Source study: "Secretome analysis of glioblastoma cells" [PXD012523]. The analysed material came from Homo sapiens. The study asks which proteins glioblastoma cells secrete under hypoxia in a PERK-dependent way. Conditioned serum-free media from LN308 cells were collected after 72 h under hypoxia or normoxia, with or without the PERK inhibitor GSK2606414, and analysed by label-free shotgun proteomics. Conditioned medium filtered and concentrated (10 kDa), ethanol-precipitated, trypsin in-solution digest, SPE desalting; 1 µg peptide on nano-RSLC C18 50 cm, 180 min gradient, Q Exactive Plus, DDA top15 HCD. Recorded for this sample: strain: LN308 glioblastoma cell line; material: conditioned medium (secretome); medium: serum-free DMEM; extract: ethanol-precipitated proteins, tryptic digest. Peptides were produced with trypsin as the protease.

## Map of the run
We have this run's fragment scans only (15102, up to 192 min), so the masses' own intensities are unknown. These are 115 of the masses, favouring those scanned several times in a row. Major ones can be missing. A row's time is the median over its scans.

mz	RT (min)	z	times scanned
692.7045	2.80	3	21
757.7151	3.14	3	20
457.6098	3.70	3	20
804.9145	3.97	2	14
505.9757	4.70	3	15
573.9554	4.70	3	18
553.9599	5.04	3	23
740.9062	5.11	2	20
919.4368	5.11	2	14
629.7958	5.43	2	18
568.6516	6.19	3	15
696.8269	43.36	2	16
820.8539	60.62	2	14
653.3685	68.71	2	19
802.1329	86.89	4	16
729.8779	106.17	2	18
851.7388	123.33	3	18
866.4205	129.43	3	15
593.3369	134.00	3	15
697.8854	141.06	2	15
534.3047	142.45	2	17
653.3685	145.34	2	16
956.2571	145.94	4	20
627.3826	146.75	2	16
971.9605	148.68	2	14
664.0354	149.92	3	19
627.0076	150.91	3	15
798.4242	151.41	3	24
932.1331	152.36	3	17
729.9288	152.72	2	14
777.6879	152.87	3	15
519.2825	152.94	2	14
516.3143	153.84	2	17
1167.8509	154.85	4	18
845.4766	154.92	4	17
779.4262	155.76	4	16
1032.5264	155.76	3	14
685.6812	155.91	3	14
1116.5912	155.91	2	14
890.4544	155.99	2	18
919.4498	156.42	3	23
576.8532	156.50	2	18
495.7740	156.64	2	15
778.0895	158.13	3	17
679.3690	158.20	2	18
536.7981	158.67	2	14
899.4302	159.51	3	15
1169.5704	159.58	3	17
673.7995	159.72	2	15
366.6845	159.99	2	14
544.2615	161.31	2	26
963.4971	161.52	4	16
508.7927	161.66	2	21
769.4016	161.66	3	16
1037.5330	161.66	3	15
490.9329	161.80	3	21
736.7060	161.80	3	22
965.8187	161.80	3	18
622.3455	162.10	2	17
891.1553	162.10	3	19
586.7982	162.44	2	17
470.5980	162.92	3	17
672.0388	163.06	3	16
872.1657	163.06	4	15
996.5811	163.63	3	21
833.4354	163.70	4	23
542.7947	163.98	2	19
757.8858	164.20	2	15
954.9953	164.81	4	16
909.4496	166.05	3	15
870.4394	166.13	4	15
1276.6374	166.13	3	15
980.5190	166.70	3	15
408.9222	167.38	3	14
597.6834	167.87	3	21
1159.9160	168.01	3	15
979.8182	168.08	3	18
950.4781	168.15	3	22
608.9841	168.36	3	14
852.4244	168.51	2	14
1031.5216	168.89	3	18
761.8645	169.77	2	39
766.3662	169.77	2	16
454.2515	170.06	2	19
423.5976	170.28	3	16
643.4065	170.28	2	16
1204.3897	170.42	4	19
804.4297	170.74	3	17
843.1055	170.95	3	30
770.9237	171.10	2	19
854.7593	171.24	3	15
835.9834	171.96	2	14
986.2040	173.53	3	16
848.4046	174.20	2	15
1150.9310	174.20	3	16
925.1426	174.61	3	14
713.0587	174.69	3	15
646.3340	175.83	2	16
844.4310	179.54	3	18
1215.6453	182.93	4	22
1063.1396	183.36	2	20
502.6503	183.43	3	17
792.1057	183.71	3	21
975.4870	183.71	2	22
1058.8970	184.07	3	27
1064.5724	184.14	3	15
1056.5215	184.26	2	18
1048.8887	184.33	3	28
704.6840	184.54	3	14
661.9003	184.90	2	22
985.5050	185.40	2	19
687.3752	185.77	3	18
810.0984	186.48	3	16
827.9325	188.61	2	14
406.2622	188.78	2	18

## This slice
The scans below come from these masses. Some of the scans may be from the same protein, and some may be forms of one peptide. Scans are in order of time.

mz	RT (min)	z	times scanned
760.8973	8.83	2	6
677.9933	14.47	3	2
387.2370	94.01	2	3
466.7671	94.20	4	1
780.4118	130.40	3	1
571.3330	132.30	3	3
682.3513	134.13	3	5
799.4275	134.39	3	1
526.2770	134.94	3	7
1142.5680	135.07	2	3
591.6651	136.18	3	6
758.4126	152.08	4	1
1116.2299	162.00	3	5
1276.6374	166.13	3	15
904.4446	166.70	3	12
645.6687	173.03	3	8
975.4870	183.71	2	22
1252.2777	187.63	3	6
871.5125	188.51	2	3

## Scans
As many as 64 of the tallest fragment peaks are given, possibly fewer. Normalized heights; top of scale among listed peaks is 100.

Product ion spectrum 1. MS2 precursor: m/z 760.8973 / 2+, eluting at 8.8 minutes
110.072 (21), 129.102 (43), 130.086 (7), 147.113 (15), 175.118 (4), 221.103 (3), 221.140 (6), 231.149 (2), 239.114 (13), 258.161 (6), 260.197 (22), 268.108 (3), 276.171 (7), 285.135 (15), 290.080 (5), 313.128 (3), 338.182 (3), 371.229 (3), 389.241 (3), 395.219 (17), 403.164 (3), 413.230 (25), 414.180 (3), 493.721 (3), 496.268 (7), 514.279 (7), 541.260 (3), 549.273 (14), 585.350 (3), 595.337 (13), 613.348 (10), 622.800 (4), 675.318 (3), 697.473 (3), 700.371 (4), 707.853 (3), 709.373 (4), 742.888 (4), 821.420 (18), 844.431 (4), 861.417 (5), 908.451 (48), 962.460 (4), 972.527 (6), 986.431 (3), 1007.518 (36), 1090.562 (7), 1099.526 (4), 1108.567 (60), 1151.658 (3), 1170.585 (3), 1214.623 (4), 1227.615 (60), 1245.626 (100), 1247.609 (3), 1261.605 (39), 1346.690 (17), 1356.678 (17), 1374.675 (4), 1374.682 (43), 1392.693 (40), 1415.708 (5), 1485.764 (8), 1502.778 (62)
Fragment matches:
m/z 110.072: imm. H
m/z 129.102: y(1)-H2O
m/z 130.086: y(1)-NH3
m/z 147.113: y(1)
m/z 221.103: int HT-H2O
m/z 239.114: int HT
m/z 258.161: b(2)-H2O
m/z 260.197: y(2)
m/z 276.171: b(2)
m/z 285.135: int FH
m/z 290.080: int C(+57.02)E
m/z 338.182: int HTV
m/z 371.229: y(3)-H2O
m/z 389.241: y(3)
m/z 395.219: b(3)-H2O
m/z 403.164: int C(+57.02)EI
m/z 413.230: b(3)
m/z 496.268: b(4)-H2O
m/z 514.279: b(4)
m/z 549.273: y(4)
m/z 585.350: a(5)
m/z 595.337: b(5)-H2O
m/z 613.348: b(5)
m/z 700.371: b(6)
m/z 821.420: y(7)
m/z 844.431: b(8)
m/z 908.451: y(8)
m/z 972.527: b(9)
m/z 1007.518: y(9)
m/z 1090.562: y(10)-H2O
m/z 1108.567: y(10)
m/z 1227.615: y(11)-H2O
m/z 1245.626: y(11)
m/z 1261.605: b(11)
m/z 1346.690: a(12)
m/z 1356.678: b(12)-H2O
m/z 1374.682: b(12)
m/z 1392.693: y(12)
Best hit: KFHTVSGSKC(+57.02)EIK
Estimated probability: 0.99
Could also be: none found

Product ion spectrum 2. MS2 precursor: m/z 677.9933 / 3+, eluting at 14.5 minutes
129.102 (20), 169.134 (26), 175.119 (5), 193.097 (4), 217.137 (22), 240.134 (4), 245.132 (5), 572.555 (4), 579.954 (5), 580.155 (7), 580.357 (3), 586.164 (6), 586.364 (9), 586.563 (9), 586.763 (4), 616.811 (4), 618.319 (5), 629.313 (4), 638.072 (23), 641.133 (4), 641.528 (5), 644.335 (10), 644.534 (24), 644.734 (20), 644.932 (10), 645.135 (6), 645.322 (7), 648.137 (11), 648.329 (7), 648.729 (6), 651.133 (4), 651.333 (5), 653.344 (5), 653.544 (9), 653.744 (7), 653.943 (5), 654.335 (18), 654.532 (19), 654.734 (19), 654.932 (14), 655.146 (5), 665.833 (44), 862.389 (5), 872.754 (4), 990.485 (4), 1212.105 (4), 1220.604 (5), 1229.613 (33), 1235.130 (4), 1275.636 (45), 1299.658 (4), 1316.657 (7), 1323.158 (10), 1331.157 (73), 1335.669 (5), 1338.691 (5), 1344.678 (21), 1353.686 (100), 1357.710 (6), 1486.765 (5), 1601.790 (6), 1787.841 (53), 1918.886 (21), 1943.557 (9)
Fragment matches:
m/z 129.102: y(1)-H2O
m/z 217.137: a(2)
m/z 245.132: b(2)
m/z 862.389: y(9)
m/z 990.485: y(10)
m/z 1229.613: y(13)
m/z 1357.710: y(14)
m/z 1601.790: y(16)
m/z 1787.841: y(18)
m/z 1918.886: y(19)
Best hit: LMGEDEKPAAKENSEGAGAK
Estimated probability: 0.90
Could also be: none found

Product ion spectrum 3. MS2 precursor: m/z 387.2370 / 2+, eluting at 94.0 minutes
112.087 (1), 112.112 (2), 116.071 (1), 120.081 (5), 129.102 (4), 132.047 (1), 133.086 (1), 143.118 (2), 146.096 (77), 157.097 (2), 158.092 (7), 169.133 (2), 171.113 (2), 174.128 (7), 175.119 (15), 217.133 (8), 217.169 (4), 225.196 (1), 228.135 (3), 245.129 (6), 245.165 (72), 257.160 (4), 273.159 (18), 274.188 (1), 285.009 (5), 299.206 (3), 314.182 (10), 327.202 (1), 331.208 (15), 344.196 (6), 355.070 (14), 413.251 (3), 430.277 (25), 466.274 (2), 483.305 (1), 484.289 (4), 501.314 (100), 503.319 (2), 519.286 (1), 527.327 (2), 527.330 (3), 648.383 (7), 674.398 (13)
Fragment matches:
m/z 112.087: imm. R-NH3
m/z 120.081: imm. F
m/z 129.102: int VG-CO
m/z 143.118: int AV-CO
m/z 157.097: int VG
m/z 158.092: y(1)-NH3
m/z 171.113: int AV
m/z 175.119: y(1)
m/z 228.135: int AVG
m/z 245.165: a(2)
m/z 257.160: y(2)-NH3
m/z 273.159: b(2)
m/z 274.188: y(2)
m/z 314.182: y(3)-NH3
m/z 327.202: int AVGV
m/z 331.208: y(3)
m/z 344.196: b(3)
m/z 413.251: y(4)-NH3
m/z 430.277: y(4)
m/z 484.289: y(5)-NH3
m/z 501.314: y(5)
m/z 648.383: y(6)
Best hit: (+26.02)-VFAVGVR
Estimated probability: 0.80
Could also be: none found

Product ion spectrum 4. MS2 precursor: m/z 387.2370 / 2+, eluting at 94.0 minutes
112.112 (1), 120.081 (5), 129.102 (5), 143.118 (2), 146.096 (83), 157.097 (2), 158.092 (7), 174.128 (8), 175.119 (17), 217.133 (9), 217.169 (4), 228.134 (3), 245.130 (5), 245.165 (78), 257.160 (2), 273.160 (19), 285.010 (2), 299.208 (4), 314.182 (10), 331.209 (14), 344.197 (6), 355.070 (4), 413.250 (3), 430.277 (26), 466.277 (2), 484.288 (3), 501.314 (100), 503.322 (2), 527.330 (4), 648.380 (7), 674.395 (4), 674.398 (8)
Fragment matches:
m/z 120.081: imm. F
m/z 129.102: int VG-CO
m/z 157.097: int VG
m/z 158.092: y(1)-NH3
m/z 175.119: y(1)
m/z 228.134: int AVG
m/z 245.165: a(2)
m/z 257.160: y(2)-NH3
m/z 273.160: b(2)
m/z 314.182: y(3)-NH3
m/z 331.209: y(3)
m/z 344.197: b(3)
m/z 413.250: y(4)-NH3
m/z 430.277: y(4)
m/z 484.288: y(5)-NH3
m/z 501.314: y(5)
m/z 648.380: y(6)
Best hit: (+26.02)-VFAVGVR
Estimated probability: 0.85
Could also be: none found

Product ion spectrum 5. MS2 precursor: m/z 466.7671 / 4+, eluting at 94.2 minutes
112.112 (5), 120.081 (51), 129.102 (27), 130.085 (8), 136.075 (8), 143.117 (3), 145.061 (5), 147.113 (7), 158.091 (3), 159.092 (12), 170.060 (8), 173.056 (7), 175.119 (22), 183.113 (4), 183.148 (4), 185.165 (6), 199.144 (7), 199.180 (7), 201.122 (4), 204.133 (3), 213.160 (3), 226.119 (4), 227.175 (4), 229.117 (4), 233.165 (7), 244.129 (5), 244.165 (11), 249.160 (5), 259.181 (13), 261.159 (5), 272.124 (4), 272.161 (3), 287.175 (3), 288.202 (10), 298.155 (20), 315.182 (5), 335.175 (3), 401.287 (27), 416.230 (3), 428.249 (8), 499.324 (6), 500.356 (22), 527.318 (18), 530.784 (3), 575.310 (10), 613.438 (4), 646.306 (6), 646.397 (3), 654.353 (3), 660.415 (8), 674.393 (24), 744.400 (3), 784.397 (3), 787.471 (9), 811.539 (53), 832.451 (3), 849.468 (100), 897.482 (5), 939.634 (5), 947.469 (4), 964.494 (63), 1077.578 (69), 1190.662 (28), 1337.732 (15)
Fragment matches:
m/z 120.081: imm. F
m/z 145.061: int GS
m/z 158.091: y(1)-NH3
m/z 173.056: int DG
m/z 175.119: y(1)
m/z 183.113: b(2)-NH3
m/z 185.165: int IV-CO
m/z 199.180: int LL-CO
m/z 201.122: int SI
m/z 213.160: int IV
m/z 227.175: int LL
m/z 229.117: int DI
m/z 233.165: int FL-CO
m/z 261.159: int FL
m/z 287.175: a(3)
m/z 416.230: y(7)-H2O^2
m/z 428.249: b(4)
m/z 499.324: a(5)
m/z 527.318: b(5)
m/z 530.784: y(9)-NH3^2
m/z 575.310: y(4)-NH3
m/z 674.393: b(6)
m/z 787.471: b(7)
m/z 849.468: y(7)
m/z 947.469: y(8)-NH3
m/z 964.494: y(8)
m/z 1077.578: y(9)
m/z 1190.662: y(10)
m/z 1337.732: y(11)
Best hit: KADIVFLLDGSINFRR
Estimated probability: 0.90
Could also be: none found

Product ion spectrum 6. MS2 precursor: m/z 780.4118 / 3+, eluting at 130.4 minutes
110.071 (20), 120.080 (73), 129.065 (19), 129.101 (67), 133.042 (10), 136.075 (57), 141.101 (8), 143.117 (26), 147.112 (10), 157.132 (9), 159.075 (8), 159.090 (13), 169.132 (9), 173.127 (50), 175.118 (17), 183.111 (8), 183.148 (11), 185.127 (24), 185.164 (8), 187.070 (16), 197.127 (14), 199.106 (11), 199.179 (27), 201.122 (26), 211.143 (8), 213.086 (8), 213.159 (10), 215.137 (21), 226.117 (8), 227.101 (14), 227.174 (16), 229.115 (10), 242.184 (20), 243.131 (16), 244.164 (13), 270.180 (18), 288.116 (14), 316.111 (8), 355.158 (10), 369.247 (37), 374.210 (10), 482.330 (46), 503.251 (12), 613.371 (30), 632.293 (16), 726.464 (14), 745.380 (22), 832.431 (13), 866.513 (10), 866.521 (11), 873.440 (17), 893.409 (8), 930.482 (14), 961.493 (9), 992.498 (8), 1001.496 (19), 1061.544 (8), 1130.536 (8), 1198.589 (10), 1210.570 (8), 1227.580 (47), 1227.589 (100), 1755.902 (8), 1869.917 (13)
Fragment matches:
m/z 143.117: a(1)
m/z 175.118: y(1)
m/z 242.184: a(2)
m/z 270.180: b(2)
m/z 288.116: int TGE
m/z 355.158: int PEQ
m/z 369.247: b(3)
m/z 374.210: y(3)
m/z 482.330: b(4)
m/z 503.251: y(4)
m/z 613.371: b(5)
m/z 632.293: y(5)
m/z 745.380: y(6)
m/z 866.513: b(8)-H2O
m/z 873.440: y(7)
m/z 1001.496: y(8)
m/z 1130.536: y(9)
m/z 1210.570: y(10)-NH3
m/z 1227.589: y(10)
Best hit: (+57.02)-IVVLMLTGEVPEQQLEEAQR
Estimated probability: 0.75
Could also be: none found

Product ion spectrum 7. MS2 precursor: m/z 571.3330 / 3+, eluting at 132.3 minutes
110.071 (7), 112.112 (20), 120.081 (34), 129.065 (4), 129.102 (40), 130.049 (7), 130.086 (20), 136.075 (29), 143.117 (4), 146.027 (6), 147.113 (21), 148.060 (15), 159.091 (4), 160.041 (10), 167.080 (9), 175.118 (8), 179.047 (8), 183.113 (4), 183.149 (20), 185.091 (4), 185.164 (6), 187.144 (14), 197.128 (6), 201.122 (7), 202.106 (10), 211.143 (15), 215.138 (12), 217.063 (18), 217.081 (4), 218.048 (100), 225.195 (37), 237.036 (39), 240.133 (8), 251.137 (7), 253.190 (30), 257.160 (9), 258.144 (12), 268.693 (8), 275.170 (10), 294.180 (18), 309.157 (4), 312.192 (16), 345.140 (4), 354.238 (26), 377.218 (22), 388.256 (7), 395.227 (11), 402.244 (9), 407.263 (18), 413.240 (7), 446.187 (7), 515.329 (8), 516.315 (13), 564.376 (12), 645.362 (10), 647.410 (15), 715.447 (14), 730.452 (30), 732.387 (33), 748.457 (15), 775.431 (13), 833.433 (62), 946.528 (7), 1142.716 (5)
Fragment matches:
m/z 112.112: a(1)
m/z 129.102: y(1)-H2O
m/z 130.086: y(1)-NH3
m/z 147.113: y(1)
m/z 225.195: a(2)
m/z 253.190: b(2)
m/z 257.160: y(2)-H2O
m/z 258.144: y(2)-NH3
m/z 275.170: y(2)
m/z 294.180: int LTP-H2O
m/z 312.192: int LTP
m/z 345.140: int SEQ
m/z 354.238: b(3)
m/z 388.256: y(3)
m/z 413.240: int TPIT
m/z 446.187: int TSEQ
m/z 516.315: y(4)
m/z 564.376: b(5)
m/z 645.362: y(5)
m/z 647.410: b(6)-H2O
m/z 732.387: y(6)
m/z 748.457: b(7)-H2O
m/z 833.433: y(7)
m/z 946.528: y(8)
Best hit: (+26.02)-LLTPITTLTSEQIQK
Estimated probability: 0.85
Could also be: none found

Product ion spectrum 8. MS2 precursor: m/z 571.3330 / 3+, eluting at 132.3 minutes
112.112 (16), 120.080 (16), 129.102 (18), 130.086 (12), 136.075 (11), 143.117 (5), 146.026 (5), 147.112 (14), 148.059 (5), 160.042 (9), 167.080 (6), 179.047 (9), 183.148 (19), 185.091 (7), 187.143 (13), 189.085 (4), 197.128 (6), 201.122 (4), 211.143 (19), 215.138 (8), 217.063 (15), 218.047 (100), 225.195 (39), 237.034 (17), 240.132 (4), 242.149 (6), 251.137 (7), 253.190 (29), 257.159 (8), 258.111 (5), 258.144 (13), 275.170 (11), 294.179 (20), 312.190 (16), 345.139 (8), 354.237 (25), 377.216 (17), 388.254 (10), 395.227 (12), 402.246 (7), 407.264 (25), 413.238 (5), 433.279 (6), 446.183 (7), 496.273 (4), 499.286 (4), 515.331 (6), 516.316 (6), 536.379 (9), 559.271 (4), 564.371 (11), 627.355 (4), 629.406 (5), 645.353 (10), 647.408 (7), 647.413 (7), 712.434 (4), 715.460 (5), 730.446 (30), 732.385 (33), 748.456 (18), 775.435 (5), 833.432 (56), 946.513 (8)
Same precursor as scan 7 and at about the same time. Shared peaks include scan 7's y(1), y(2), y(3), y(4), y(5), y(6), y(7) and y(8).
Fragment matches:
m/z 112.112: a(1)
m/z 129.102: y(1)-H2O
m/z 130.086: y(1)-NH3
m/z 147.112: y(1)
m/z 225.195: a(2)
m/z 253.190: b(2)
m/z 257.159: y(2)-H2O
m/z 258.144: y(2)-NH3
m/z 275.170: y(2)
m/z 294.179: int LTP-H2O
m/z 312.190: int LTP
m/z 345.139: int SEQ
m/z 354.237: b(3)
m/z 388.254: y(3)
m/z 413.238: int TPIT
m/z 433.279: b(4)-H2O
m/z 446.183: int TSEQ
m/z 499.286: y(4)-NH3
m/z 516.316: y(4)
m/z 536.379: a(5)
m/z 564.371: b(5)
m/z 645.353: y(5)
m/z 647.413: b(6)-H2O
m/z 732.385: y(6)
m/z 748.456: b(7)-H2O
m/z 833.432: y(7)
m/z 946.513: y(8)
Best hit: (+26.02)-LLTPITTLTSEQIQK
Estimated probability: 0.85
Could also be: none found

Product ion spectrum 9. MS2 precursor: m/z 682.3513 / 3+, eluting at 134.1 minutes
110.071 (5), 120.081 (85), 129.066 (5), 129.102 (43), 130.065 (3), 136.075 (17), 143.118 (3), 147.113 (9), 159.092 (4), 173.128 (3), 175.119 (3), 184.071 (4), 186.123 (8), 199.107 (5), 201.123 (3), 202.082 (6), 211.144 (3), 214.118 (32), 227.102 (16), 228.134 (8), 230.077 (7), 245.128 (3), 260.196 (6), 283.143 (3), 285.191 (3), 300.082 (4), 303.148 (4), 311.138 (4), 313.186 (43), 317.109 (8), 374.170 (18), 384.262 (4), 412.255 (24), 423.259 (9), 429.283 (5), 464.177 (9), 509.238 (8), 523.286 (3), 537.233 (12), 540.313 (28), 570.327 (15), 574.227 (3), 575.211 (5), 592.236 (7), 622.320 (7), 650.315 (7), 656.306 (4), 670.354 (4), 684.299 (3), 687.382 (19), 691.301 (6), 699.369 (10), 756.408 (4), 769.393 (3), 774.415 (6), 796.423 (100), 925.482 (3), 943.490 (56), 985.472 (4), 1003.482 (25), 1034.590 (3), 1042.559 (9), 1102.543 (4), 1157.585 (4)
Fragment matches:
m/z 120.081: imm. F
m/z 129.102: a(1)
m/z 136.075: imm. Y
m/z 147.113: y(1)
m/z 184.071: int SN-H2O
m/z 186.123: a(2)
m/z 199.107: int PE-CO
m/z 202.082: int SN
m/z 214.118: b(2)
m/z 227.102: int PE
m/z 228.134: int VQ
m/z 230.077: int ND
m/z 245.128: int FP
m/z 260.196: y(2)
m/z 283.143: int FY-CO
m/z 285.191: a(3)
m/z 311.138: int FY
m/z 313.186: b(3)
m/z 317.109: int SND
m/z 374.170: int FPE
m/z 384.262: a(4)
m/z 412.255: b(4)
m/z 423.259: y(3)
m/z 464.177: int FSND
m/z 523.286: b(5)-NH3
m/z 537.233: int PEFY
m/z 540.313: b(5)
m/z 570.327: y(4)
m/z 650.315: int PEFYL
m/z 670.354: b(6)-NH3
m/z 687.382: b(6)
m/z 699.369: y(5)
m/z 756.408: b(7)-H2O
m/z 774.415: b(7)
m/z 796.423: y(6)
m/z 925.482: y(7)-H2O
m/z 943.490: y(7)
m/z 985.472: b(9)-H2O
m/z 1003.482: b(9)
m/z 1042.559: y(8)
m/z 1102.543: b(10)
m/z 1157.585: y(9)
Best hit: (+57.02)-VGVVQFSNDVFPEFYLK
Estimated probability: 0.75
Could also be: none found

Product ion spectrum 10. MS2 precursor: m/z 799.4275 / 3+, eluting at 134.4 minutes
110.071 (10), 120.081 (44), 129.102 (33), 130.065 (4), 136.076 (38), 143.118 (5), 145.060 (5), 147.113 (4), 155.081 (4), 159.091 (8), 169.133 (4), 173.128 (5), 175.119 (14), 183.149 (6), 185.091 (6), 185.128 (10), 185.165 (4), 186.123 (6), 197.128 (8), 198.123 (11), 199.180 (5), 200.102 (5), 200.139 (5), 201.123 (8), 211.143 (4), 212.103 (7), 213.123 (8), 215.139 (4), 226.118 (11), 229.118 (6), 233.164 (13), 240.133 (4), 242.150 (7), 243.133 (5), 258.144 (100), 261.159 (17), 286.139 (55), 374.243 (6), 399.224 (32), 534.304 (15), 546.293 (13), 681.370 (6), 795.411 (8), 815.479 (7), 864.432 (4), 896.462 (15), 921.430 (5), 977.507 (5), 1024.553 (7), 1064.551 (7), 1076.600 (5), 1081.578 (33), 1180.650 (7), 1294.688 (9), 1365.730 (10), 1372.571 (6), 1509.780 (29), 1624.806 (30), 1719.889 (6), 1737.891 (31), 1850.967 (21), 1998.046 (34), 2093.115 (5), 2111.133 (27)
Fragment matches:
m/z 120.081: imm. F
m/z 136.076: imm. Y
m/z 145.060: a(1)
m/z 175.119: y(1)
m/z 186.123: int GK
m/z 201.123: int LD-CO
m/z 229.118: int LD
m/z 233.164: int IF-CO
m/z 258.144: a(2)
m/z 261.159: int IF
m/z 286.139: b(2)
m/z 374.243: int IIF
m/z 399.224: b(3)
m/z 534.304: y(4)
m/z 546.293: b(4)
m/z 681.370: y(5)
m/z 795.411: y(6)
m/z 896.462: y(7)
m/z 1024.553: y(8)
m/z 1064.551: y(9)-NH3
m/z 1081.578: y(9)
m/z 1180.650: y(10)
m/z 1294.688: y(11)
m/z 1365.730: y(12)
m/z 1509.780: y(14)
m/z 1624.806: y(15)
m/z 1719.889: y(16)-H2O
m/z 1737.891: y(16)
m/z 1850.967: y(17)
m/z 1998.046: y(18)
m/z 2093.115: y(19)-H2O
m/z 2111.133: y(19)
Best hit: (+57.02)-DIIFLLDGSANVGKTNFPYVR
Estimated probability: 0.65
Could also be: none found

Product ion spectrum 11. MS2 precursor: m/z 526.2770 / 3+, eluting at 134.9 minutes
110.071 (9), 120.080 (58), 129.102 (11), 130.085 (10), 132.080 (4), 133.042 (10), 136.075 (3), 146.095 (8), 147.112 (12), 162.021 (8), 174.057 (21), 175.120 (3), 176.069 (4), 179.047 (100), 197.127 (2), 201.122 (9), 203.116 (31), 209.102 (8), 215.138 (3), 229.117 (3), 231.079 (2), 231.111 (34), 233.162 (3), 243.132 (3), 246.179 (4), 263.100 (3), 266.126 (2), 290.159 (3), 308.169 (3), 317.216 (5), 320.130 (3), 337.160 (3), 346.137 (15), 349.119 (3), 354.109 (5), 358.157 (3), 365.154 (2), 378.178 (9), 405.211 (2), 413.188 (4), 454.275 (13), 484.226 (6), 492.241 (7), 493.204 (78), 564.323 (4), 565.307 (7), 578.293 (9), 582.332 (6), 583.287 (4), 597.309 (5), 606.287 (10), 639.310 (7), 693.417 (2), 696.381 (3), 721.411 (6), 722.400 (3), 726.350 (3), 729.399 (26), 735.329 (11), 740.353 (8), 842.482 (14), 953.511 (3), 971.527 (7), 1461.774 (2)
Fragment matches:
m/z 133.042: imm. C(cam)
m/z 175.120: y(1)
m/z 565.307: b(10)^2
m/z 583.287: b(5)-H2O
m/z 729.399: b(6)
m/z 842.482: b(7)
m/z 953.511: b(8)-H2O
m/z 971.527: b(8)
Best hit: MVEQLKIEASLC(+57.02)R
Estimated probability: 0.90
Could also be: none found

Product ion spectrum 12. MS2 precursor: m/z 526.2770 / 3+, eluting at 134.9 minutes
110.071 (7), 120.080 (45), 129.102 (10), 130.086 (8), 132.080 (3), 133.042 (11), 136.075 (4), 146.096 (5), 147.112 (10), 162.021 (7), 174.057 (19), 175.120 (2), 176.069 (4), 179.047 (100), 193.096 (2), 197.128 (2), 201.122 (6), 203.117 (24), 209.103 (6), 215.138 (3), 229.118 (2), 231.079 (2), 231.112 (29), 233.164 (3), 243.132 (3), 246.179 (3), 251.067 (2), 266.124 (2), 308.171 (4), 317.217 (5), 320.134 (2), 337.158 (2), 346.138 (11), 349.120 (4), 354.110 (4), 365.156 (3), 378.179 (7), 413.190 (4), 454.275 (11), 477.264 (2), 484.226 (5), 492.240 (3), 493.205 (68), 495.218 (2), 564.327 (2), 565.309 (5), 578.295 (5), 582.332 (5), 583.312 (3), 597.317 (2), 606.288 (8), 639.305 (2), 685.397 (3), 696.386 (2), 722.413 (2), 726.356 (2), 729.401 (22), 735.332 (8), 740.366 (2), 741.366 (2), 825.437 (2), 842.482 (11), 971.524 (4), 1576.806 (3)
Same precursor as scan 11 and at about the same time. Shared peaks include scan 11's b(6), b(7), b(8), b(10)^2 and y(1).
Fragment matches:
m/z 133.042: imm. C(cam)
m/z 175.120: y(1)
m/z 231.112: b(2)
m/z 477.264: b(8)-H2O^2
m/z 565.309: b(10)^2
m/z 729.401: b(6)
m/z 735.332: y(6)
m/z 842.482: b(7)
m/z 971.524: b(8)
Best hit: MVEQLKIEASLC(+57.02)R
Estimated probability: 0.90
Could also be: none found

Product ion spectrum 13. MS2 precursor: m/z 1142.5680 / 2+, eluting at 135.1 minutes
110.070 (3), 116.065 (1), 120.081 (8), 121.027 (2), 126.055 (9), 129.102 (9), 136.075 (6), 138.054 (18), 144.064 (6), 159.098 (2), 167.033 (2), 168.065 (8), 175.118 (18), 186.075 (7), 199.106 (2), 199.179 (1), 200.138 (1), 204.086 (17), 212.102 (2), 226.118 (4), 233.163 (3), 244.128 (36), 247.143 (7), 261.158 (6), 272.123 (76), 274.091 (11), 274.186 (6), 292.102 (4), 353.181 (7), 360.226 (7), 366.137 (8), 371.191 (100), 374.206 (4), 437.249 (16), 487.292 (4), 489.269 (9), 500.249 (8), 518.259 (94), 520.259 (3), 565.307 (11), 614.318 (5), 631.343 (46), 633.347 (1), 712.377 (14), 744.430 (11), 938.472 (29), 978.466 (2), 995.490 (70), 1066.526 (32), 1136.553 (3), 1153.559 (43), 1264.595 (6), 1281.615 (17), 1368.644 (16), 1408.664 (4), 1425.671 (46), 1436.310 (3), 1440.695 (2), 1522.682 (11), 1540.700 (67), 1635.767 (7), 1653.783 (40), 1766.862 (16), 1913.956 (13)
Fragment matches:
m/z 120.081: imm. F
m/z 136.075: imm. Y
m/z 175.118: y(1)
m/z 226.118: int AGP
m/z 233.163: int FL-CO
m/z 244.128: a(2)
m/z 247.143: int VF
m/z 261.158: int FL
m/z 272.123: b(2)
m/z 274.186: y(2)
m/z 353.181: b(3)-H2O
m/z 360.226: int VFL
m/z 371.191: b(3)
m/z 437.249: y(3)
m/z 489.269: int FLID
m/z 500.249: b(4)-H2O
m/z 518.259: b(4)
m/z 565.307: y(4)
m/z 631.343: b(5)
m/z 712.377: y(5)
m/z 744.430: b(6)
m/z 938.472: y(7)
m/z 978.466: y(8)-NH3
m/z 995.490: y(8)
m/z 1066.526: y(9)
m/z 1153.559: y(10)
m/z 1264.595: y(11)-NH3
m/z 1281.615: y(11)
m/z 1368.644: y(12)
m/z 1425.671: y(13)
m/z 1522.682: y(14)-H2O
m/z 1540.700: y(14)
m/z 1635.767: y(15)-H2O
m/z 1653.783: y(15)
m/z 1766.862: y(16)
Best hit: (+57.02)-DVVFLIDGSQSAGPEFQYVR
Estimated probability: 0.60
Could also be: D(+57.02)VVFLIDGSQSAGPEFQYVR, 0.10

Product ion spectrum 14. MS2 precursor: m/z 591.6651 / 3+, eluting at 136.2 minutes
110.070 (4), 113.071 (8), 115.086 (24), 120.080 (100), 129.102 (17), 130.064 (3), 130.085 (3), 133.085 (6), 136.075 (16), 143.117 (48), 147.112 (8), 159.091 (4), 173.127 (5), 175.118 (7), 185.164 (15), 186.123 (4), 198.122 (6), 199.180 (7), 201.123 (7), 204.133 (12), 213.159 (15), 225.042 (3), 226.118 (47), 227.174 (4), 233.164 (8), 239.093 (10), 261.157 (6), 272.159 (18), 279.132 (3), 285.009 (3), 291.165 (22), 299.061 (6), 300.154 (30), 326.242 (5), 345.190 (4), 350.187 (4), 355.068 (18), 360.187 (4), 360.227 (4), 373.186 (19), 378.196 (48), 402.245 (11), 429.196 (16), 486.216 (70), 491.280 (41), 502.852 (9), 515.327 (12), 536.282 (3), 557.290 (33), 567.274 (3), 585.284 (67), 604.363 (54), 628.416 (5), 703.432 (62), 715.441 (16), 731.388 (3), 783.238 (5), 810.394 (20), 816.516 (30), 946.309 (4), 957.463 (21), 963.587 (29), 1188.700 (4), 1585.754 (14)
Fragment matches:
m/z 120.080: imm. F
m/z 129.102: y(1)-H2O
m/z 130.085: y(1)-NH3
m/z 143.117: a(1)
m/z 147.112: y(1)
m/z 173.127: int IS-CO
m/z 185.164: int LV-CO
m/z 186.123: y(2)-H2O
m/z 198.122: int PQ-CO
m/z 199.180: int LI-CO
m/z 201.123: int IS
m/z 204.133: y(2)
m/z 213.159: int LV
m/z 226.118: int PQ
m/z 227.174: int LI
m/z 233.164: int FL-CO
m/z 261.157: int FL
m/z 272.159: a(2)
m/z 291.165: y(3)
m/z 300.154: b(2)
m/z 326.242: int LVL
m/z 360.187: y(4)-H2O
m/z 360.227: int FLV
m/z 373.186: int PQF
m/z 378.196: y(4)
m/z 429.196: b(3)
m/z 486.216: b(4)
m/z 491.280: y(5)
m/z 557.290: a(5)
m/z 567.274: b(5)-H2O
m/z 585.284: b(5)
m/z 604.363: y(6)
m/z 703.432: y(7)
m/z 810.394: b(7)
m/z 816.516: y(8)
m/z 957.463: b(8)
m/z 963.587: y(9)
m/z 1188.700: y(11)
Best hit: (+57.02)-IEEGVPQFLVLISSGK
Estimated probability: 0.75
Could also be: none found

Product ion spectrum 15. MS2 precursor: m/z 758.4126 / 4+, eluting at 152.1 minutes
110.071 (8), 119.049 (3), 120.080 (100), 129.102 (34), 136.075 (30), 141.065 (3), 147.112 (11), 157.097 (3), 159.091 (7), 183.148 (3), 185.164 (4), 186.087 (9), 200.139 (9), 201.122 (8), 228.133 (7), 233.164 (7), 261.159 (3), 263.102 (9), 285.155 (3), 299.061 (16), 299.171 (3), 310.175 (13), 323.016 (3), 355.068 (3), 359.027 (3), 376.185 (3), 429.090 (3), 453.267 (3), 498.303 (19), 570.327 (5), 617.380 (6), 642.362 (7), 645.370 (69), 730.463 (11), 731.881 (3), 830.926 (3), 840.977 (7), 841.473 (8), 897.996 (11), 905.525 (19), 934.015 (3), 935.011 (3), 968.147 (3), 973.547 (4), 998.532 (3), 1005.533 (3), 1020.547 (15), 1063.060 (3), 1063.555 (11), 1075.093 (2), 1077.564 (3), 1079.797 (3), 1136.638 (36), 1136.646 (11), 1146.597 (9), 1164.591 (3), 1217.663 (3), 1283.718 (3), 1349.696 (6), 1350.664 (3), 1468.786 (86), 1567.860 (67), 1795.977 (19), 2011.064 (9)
Fragment matches:
m/z 120.080: imm. F
m/z 129.102: y(1)-H2O
m/z 136.075: imm. Y
m/z 147.112: y(1)
m/z 157.097: int VG
m/z 186.087: int AN
m/z 200.139: int NL-CO
m/z 228.133: int NL
m/z 233.164: int LF-CO
m/z 261.159: int LF
m/z 263.102: int FD
m/z 285.155: int VGQ
m/z 299.171: int ANL
m/z 310.175: y(2)
m/z 376.185: int LFD
m/z 453.267: b(7)^2
m/z 498.303: b(4)
m/z 570.327: y(4)
m/z 617.380: a(5)
m/z 642.362: y(10)^2
m/z 645.370: b(5)
m/z 731.881: b(13)^2
m/z 840.977: y(14)^2
m/z 841.473: y(14)^2 isotope
m/z 897.996: y(15)^2
m/z 905.525: b(7)
m/z 1005.533: y(18)^2
m/z 1020.547: b(8)
m/z 1063.060: y(19)^2
m/z 1063.555: y(19)^2 isotope
m/z 1077.564: b(9)
m/z 1136.646: y(9)
m/z 1146.597: b(10)-H2O
m/z 1164.591: b(10)
m/z 1283.718: y(10)
m/z 1349.696: b(12)
m/z 1468.786: y(12)
m/z 1567.860: y(13)
Best hit: RDILFLFDGSANLVGQFPVVRDFLYK as its M+1 isotope
Estimated probability: 0.99
Could also be: none found

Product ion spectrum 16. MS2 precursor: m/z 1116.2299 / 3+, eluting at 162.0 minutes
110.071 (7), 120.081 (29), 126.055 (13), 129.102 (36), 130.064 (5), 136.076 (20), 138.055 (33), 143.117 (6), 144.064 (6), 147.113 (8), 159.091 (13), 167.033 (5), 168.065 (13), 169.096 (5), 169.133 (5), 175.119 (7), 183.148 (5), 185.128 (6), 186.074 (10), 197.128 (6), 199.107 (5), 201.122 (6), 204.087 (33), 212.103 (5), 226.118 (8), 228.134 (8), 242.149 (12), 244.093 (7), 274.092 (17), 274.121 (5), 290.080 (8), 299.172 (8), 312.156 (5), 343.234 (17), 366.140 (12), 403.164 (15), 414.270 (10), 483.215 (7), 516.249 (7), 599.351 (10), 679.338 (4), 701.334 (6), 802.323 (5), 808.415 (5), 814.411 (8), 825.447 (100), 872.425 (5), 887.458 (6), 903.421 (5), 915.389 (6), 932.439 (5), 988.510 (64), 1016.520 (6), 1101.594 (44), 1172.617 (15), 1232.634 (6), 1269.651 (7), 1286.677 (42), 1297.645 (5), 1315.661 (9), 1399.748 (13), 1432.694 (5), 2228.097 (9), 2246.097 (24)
Fragment matches:
m/z 120.081: imm. F
m/z 129.102: y(1)-H2O
m/z 136.076: imm. Y
m/z 147.113: y(1)
m/z 159.091: imm. W
m/z 169.096: int AP
m/z 169.133: int PV-CO
m/z 185.128: int AL
m/z 197.128: int PV
m/z 201.122: int TV
m/z 228.134: int IN
m/z 244.093: b(2)
m/z 274.121: int LC(+57.02)
m/z 290.080: int C(+57.02)E
m/z 299.172: int INA
m/z 343.234: y(3)
m/z 403.164: int LC(+57.02)E
m/z 414.270: y(4)
m/z 516.249: int LC(+57.02)EL
m/z 599.351: y(6)
m/z 802.323: b(6)-NH3
m/z 808.415: y(8)-NH3
m/z 825.447: y(8)
m/z 988.510: y(9)
m/z 1101.594: y(10)
m/z 1269.651: y(12)-NH3
m/z 1286.677: y(12)
m/z 1399.748: y(13)
m/z 1432.694: b(12)
m/z 2228.097: b(19)-H2O
m/z 2246.097: b(19)
Best hit: ENFQNWLKDGTVLC(+57.02)ELINALYPEGQAPVK
Estimated probability: 0.90
Could also be: none found

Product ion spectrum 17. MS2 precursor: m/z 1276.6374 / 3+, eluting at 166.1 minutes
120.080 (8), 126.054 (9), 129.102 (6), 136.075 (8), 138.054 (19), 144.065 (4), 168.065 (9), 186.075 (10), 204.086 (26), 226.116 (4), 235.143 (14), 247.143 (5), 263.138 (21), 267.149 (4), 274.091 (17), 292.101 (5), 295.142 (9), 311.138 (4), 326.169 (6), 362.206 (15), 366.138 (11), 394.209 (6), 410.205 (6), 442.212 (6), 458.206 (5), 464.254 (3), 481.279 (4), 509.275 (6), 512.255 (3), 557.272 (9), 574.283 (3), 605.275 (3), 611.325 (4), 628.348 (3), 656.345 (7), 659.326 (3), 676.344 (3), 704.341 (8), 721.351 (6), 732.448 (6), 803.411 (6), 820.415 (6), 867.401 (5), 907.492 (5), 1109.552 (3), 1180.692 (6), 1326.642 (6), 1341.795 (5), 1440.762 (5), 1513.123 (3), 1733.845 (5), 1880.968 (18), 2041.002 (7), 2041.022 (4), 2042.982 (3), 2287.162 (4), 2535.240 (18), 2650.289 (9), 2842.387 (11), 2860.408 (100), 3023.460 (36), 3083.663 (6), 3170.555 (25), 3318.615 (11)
Fragment matches:
m/z 120.080: imm. F
m/z 129.102: y(1)-H2O
m/z 136.075: imm. Y
m/z 235.143: a(2)
m/z 247.143: int VF
m/z 263.138: b(2)
m/z 267.149: int FF-CO
m/z 295.142: int FF
m/z 311.138: int FY
m/z 326.169: int PLD
m/z 362.206: b(3)
m/z 394.209: int VFF
m/z 442.212: int FFF
m/z 458.206: int FFY
m/z 481.279: a(4)
m/z 509.275: b(4)
m/z 574.283: int PLDFT
m/z 605.275: int FFFY
m/z 628.348: a(5)
m/z 656.345: b(5)
m/z 721.351: int PLDFTF
m/z 803.411: b(6)
m/z 907.492: y(7)
m/z 1109.552: y(9)
m/z 1440.762: y(12)
m/z 1880.968: y(16)
m/z 2041.002: y(17)
m/z 2042.982: b(16)
m/z 2287.162: y(19)
m/z 2535.240: y(21)
m/z 2650.289: y(22)
m/z 2842.387: y(24)-H2O
m/z 2860.408: y(24)
m/z 3023.460: y(25)
m/z 3170.555: y(26)
Best hit: YVVFFFYPLDFTFVC(+57.02)PTEIIAFSDRAEEFKK as its M+2 isotope
Estimated probability: 0.99
Could also be: none found

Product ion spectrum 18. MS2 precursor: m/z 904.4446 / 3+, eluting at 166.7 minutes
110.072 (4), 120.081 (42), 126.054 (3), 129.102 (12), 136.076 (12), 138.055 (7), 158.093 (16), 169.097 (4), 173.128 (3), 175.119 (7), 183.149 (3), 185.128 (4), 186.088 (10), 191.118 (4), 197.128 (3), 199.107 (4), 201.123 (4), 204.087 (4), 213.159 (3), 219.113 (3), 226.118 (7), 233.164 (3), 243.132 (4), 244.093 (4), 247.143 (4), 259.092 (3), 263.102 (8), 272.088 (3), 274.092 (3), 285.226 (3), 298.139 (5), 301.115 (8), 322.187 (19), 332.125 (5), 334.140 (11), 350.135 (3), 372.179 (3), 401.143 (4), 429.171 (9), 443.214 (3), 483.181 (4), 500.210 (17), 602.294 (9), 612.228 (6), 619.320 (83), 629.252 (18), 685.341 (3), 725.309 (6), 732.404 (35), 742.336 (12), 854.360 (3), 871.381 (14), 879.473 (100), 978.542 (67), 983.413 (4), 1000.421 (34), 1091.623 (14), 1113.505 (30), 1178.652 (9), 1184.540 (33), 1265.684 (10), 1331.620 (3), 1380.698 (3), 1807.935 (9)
Fragment matches:
m/z 120.081: imm. F
m/z 158.093: a(2)
m/z 169.097: int PA
m/z 173.128: int SL-CO
m/z 175.119: y(1)
m/z 185.128: int IA
m/z 186.088: b(2)
m/z 191.118: int AF-CO
m/z 201.123: int SL
m/z 213.159: int LV
m/z 219.113: int AF
m/z 226.118: y(3)^2
m/z 243.132: int EL
m/z 244.093: int DQ
m/z 247.143: int VF
m/z 259.092: int EE
m/z 263.102: int FD
m/z 298.139: int PAE
m/z 301.115: b(3)
m/z 322.187: y(2)
m/z 332.125: int FDS-H2O
m/z 334.140: int AFD
m/z 350.135: int FDS
m/z 372.179: int ELE
m/z 429.171: b(4)
m/z 443.214: int AELE
m/z 483.181: b(5)-NH3
m/z 500.210: b(5)
m/z 602.294: y(5)-NH3
m/z 612.228: b(6)-NH3
m/z 619.320: y(5)
m/z 629.252: b(6)
m/z 725.309: b(7)-NH3
m/z 732.404: y(6)
m/z 742.336: b(7)
m/z 854.360: b(8)-NH3
m/z 871.381: b(8)
m/z 879.473: y(7)
m/z 978.542: y(8)
m/z 1000.421: b(9)
m/z 1091.623: y(9)
m/z 1113.505: b(10)
m/z 1178.652: y(10)
m/z 1184.540: b(11)
m/z 1265.684: y(11)
m/z 1331.620: b(12)
Best hit: (+57.02)-GADQAELEEIAFDSSLVFIPAEFR
Estimated probability: 0.65
Could also be: none found

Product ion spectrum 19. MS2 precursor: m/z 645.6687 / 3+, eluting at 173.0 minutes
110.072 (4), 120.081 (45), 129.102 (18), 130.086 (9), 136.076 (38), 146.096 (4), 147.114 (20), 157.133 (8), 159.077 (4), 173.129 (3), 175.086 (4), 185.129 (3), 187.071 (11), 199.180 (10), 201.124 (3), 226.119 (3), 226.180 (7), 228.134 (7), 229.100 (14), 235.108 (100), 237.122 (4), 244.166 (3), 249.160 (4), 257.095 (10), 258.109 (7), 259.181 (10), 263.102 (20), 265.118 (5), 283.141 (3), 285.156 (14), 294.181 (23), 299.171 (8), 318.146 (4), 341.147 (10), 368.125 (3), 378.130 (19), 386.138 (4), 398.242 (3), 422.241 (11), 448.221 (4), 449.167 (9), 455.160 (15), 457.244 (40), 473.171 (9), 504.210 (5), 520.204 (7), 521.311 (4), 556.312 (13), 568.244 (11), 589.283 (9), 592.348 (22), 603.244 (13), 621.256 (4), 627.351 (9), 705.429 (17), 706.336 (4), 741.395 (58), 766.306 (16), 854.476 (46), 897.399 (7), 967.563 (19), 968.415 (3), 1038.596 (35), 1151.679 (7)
Fragment matches:
m/z 120.081: imm. F
m/z 129.102: y(1)-H2O
m/z 130.086: y(1)-NH3
m/z 136.076: imm. Y
m/z 147.114: y(1)
m/z 157.133: int LA-CO
m/z 159.077: int DA-CO
m/z 185.129: int LA
m/z 187.071: int DA
m/z 228.134: int IN
m/z 235.108: a(2)
m/z 237.122: int TY-CO
m/z 258.109: int DAA
m/z 263.102: b(2)
m/z 265.118: int TY
m/z 285.156: int NAV
m/z 294.181: y(2)
m/z 299.171: int INA
m/z 378.130: b(3)
m/z 398.242: int INAV
m/z 448.221: int NAVY
m/z 449.167: b(4)
m/z 457.244: y(3)
m/z 520.204: b(5)
m/z 556.312: y(4)
m/z 603.244: b(6)-H2O
m/z 621.256: b(6)
m/z 627.351: y(5)
m/z 741.395: y(6)
m/z 766.306: b(7)-H2O
m/z 854.476: y(7)
m/z 897.399: b(8)
m/z 967.563: y(8)
m/z 1038.596: y(9)
m/z 1151.679: y(10)
Best hit: DFDAATYLALINAVYFK
Estimated probability: 0.99
Could also be: none found

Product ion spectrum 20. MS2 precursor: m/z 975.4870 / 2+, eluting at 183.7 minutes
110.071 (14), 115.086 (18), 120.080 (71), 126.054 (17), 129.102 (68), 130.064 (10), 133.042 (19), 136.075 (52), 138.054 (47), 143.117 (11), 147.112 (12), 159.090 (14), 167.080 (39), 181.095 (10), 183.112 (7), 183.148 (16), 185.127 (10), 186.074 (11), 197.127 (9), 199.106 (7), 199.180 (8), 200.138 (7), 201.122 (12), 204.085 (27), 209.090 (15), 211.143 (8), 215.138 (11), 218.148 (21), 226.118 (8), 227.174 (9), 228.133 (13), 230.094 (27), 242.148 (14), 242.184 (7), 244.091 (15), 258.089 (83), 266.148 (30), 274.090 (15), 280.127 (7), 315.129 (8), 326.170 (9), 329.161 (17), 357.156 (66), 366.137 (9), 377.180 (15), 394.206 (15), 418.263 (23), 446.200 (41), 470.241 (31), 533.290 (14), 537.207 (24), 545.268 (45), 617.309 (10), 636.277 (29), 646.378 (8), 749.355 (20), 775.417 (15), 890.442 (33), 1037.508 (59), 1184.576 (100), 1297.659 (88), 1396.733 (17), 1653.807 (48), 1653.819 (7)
Fragment matches: -
Best hit: unknown

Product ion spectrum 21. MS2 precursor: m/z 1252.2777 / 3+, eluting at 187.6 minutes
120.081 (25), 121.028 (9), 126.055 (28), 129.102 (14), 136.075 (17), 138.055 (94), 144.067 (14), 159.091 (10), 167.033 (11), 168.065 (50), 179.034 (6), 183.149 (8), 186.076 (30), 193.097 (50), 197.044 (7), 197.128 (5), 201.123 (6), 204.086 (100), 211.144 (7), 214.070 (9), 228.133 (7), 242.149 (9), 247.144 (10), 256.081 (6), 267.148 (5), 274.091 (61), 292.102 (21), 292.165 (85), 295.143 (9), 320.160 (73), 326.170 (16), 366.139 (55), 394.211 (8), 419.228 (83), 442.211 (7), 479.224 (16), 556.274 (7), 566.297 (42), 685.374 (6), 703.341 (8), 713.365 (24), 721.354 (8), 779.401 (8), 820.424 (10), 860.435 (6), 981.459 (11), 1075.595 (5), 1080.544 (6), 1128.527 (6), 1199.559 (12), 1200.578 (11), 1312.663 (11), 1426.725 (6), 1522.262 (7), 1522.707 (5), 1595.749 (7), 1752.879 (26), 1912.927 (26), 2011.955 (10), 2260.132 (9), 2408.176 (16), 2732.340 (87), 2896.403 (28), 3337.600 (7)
Fragment matches:
m/z 120.081: imm. F
m/z 129.102: y(1)-H2O
m/z 136.075: imm. Y
m/z 183.149: int PL-CO
m/z 193.097: a(1)
m/z 211.144: int PL
m/z 247.144: int VF
m/z 267.148: int FF-CO
m/z 292.165: a(2)
m/z 295.143: int FF
m/z 320.160: b(2)
m/z 326.170: int PLD
m/z 394.211: int VFF
m/z 419.228: b(3)
m/z 442.211: int FFF
m/z 566.297: b(4)
m/z 685.374: a(5)
m/z 713.365: b(5)
m/z 721.354: int PLDFTF
m/z 779.401: y(6)
m/z 860.435: b(6)
m/z 981.459: y(8)
m/z 1128.527: y(9)
m/z 1199.559: y(10)
m/z 1312.663: y(11)
m/z 1752.879: y(15)
m/z 1912.927: y(16)
m/z 2011.955: y(17)
m/z 2260.132: y(19)
m/z 2732.340: y(23)
Best hit: (+57.02)-YVVFFFYPLDFTFVC(+57.02)PTEIIAFSDRAEEFK
Estimated probability: 0.75
Could also be: none found

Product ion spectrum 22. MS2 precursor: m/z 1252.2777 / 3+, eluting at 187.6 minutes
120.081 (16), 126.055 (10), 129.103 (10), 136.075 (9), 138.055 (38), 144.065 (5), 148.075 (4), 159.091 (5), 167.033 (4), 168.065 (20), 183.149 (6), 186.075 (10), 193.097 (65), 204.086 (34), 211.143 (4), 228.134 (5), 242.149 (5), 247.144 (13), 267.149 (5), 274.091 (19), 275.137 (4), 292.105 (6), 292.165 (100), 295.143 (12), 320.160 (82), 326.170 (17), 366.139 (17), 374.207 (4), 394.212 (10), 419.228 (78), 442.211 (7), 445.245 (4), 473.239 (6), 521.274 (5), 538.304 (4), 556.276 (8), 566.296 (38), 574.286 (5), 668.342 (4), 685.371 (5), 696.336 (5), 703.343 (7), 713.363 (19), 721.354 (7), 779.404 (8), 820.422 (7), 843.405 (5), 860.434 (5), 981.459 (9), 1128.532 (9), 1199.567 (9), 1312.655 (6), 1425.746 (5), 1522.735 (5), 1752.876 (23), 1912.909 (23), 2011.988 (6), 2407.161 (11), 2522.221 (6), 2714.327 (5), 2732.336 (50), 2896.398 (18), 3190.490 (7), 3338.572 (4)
Fragment matches:
m/z 120.081: imm. F
m/z 129.103: y(1)-H2O
m/z 136.075: imm. Y
m/z 183.149: int PL-CO
m/z 193.097: a(1)
m/z 211.143: int PL
m/z 247.144: int VF
m/z 267.149: int FF-CO
m/z 292.165: a(2)
m/z 295.143: int FF
m/z 320.160: b(2)
m/z 326.170: int PLD
m/z 374.207: int YPL
m/z 394.212: int VFF
m/z 419.228: b(3)
m/z 442.211: int FFF
m/z 473.239: int PLDF
m/z 521.274: int FYPL
m/z 538.304: a(4)
m/z 566.296: b(4)
m/z 574.286: int PLDFT
m/z 685.371: a(5)
m/z 713.363: b(5)
m/z 721.354: int PLDFTF
m/z 779.404: y(6)
m/z 860.434: b(6)
m/z 981.459: y(8)
m/z 1128.532: y(9)
m/z 1199.567: y(10)
m/z 1312.655: y(11)
m/z 1425.746: y(12)
m/z 1752.876: y(15)
m/z 1912.909: y(16)
m/z 2011.988: y(17)
m/z 2407.161: y(20)
m/z 2714.327: y(23)-H2O
m/z 2732.336: y(23)
Best hit: (+57.02)-YVVFFFYPLDFTFVC(+57.02)PTEIIAFSDRAEEFK
Estimated probability: 0.75
Could also be: none found

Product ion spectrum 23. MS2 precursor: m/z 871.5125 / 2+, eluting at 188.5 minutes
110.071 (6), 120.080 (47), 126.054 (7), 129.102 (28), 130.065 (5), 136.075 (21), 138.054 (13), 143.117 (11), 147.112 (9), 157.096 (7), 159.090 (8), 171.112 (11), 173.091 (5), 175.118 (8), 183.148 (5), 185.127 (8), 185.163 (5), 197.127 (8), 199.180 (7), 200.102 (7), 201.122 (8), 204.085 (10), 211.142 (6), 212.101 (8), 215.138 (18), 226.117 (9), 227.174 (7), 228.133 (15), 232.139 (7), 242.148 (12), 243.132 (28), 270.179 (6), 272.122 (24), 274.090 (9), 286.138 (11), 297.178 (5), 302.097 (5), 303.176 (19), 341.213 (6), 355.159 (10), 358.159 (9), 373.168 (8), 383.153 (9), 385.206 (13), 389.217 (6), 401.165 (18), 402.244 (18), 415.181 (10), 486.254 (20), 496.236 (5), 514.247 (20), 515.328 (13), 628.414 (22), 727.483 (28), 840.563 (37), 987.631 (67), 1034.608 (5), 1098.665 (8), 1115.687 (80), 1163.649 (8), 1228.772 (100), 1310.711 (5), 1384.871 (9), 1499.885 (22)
Fragment matches:
m/z 120.080: imm. F
m/z 129.102: int GV-CO
m/z 143.117: int VA-CO
m/z 157.096: int GV
m/z 171.112: int VA
m/z 175.118: y(1)
m/z 199.180: int LL-CO
m/z 215.138: a(2)
m/z 227.174: int LL
m/z 228.133: int VAG
m/z 232.139: y(2)
m/z 242.148: int LQ
m/z 243.132: b(2)
m/z 270.179: int GVL
m/z 272.122: int DGV
m/z 302.097: int EDG
m/z 303.176: y(3)
m/z 358.159: b(3)
m/z 385.206: int DGVL
m/z 389.217: int LQF
m/z 401.165: int EDGV
m/z 402.244: y(4)
m/z 415.181: b(4)
m/z 486.254: a(5)
m/z 496.236: b(5)-H2O
m/z 514.247: b(5)
m/z 515.328: y(5)
m/z 628.414: y(6)
m/z 727.483: y(7)
m/z 840.563: y(8)
m/z 987.631: y(9)
m/z 1098.665: y(10)-NH3
m/z 1115.687: y(10)
m/z 1228.772: y(11)
m/z 1384.871: y(13)
m/z 1499.885: y(14)
Best hit: IEDGVLQFLVLLVAGR
Estimated probability: 0.99
Could also be: none found

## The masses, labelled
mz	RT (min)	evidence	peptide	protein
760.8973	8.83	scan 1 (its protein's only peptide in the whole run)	KFHTVSGSKC(+57.02)EIK	HNRNPAB (rests on one peptide)
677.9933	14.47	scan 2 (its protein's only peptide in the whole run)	LMGEDEKPAAKENSEGAGAK	PFDN2 (rests on one peptide)
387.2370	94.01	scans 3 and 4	(+26.02)-VFAVGVR	COL6A3 (or a close relative)
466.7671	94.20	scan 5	KADIVFLLDGSINFRR	COL6A3
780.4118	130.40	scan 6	(+57.02)-IVVLMLTGEVPEQQLEEAQR (uncertain)	COL6A3, if the peptide is right
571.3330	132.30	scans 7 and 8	(+26.02)-LLTPITTLTSEQIQK	COL6A3
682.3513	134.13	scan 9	(+57.02)-VGVVQFSNDVFPEFYLK (uncertain)	COL6A3, if the peptide is right
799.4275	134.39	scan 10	(+57.02)-DIIFLLDGSANVGKTNFPYVR (uncertain)	COL6A3, if the peptide is right
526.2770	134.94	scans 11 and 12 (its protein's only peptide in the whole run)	MVEQLKIEASLC(+57.02)R	GNG3 (rests on one peptide)
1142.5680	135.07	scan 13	(+57.02)-DVVFLIDGSQSAGPEFQYVR (uncertain)	COL6A3, if the peptide is right
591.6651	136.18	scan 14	(+57.02)-IEEGVPQFLVLISSGK (uncertain)	COL6A3, if the peptide is right
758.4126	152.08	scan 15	RDILFLFDGSANLVGQFPVVRDFLYK as its M+1 isotope	COL6A3
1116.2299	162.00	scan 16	ENFQNWLKDGTVLC(+57.02)ELINALYPEGQAPVK	TAGLN2
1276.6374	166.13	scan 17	YVVFFFYPLDFTFVC(+57.02)PTEIIAFSDRAEEFKK as its M+2 isotope	PRDX1
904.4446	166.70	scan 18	(+57.02)-GADQAELEEIAFDSSLVFIPAEFR (uncertain)	COL6A3, if the peptide is right
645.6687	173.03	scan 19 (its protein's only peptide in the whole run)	DFDAATYLALINAVYFK	SERPINI1 (rests on one peptide)
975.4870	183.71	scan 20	no label	-
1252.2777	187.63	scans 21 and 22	(+57.02)-YVVFFFYPLDFTFVC(+57.02)PTEIIAFSDRAEEFK (uncertain)	PRDX1, if the peptide is right
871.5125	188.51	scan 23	IEDGVLQFLVLLVAGR	COL6A3

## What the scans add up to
- Scans 4, 5, 7, 8, 15 and 23: 5 peptides of Collagen alpha-3(VI) chain (COL6A3, P12111). These scans cover residues 836-861, 936-951, 1404-1418, 1637-1652 and 1773-1779 of its 3177 residues. 1 of the peptides could also come from a close relative. Scans 3, 6, 9, 10, 13, 14 and 18 may belong here too.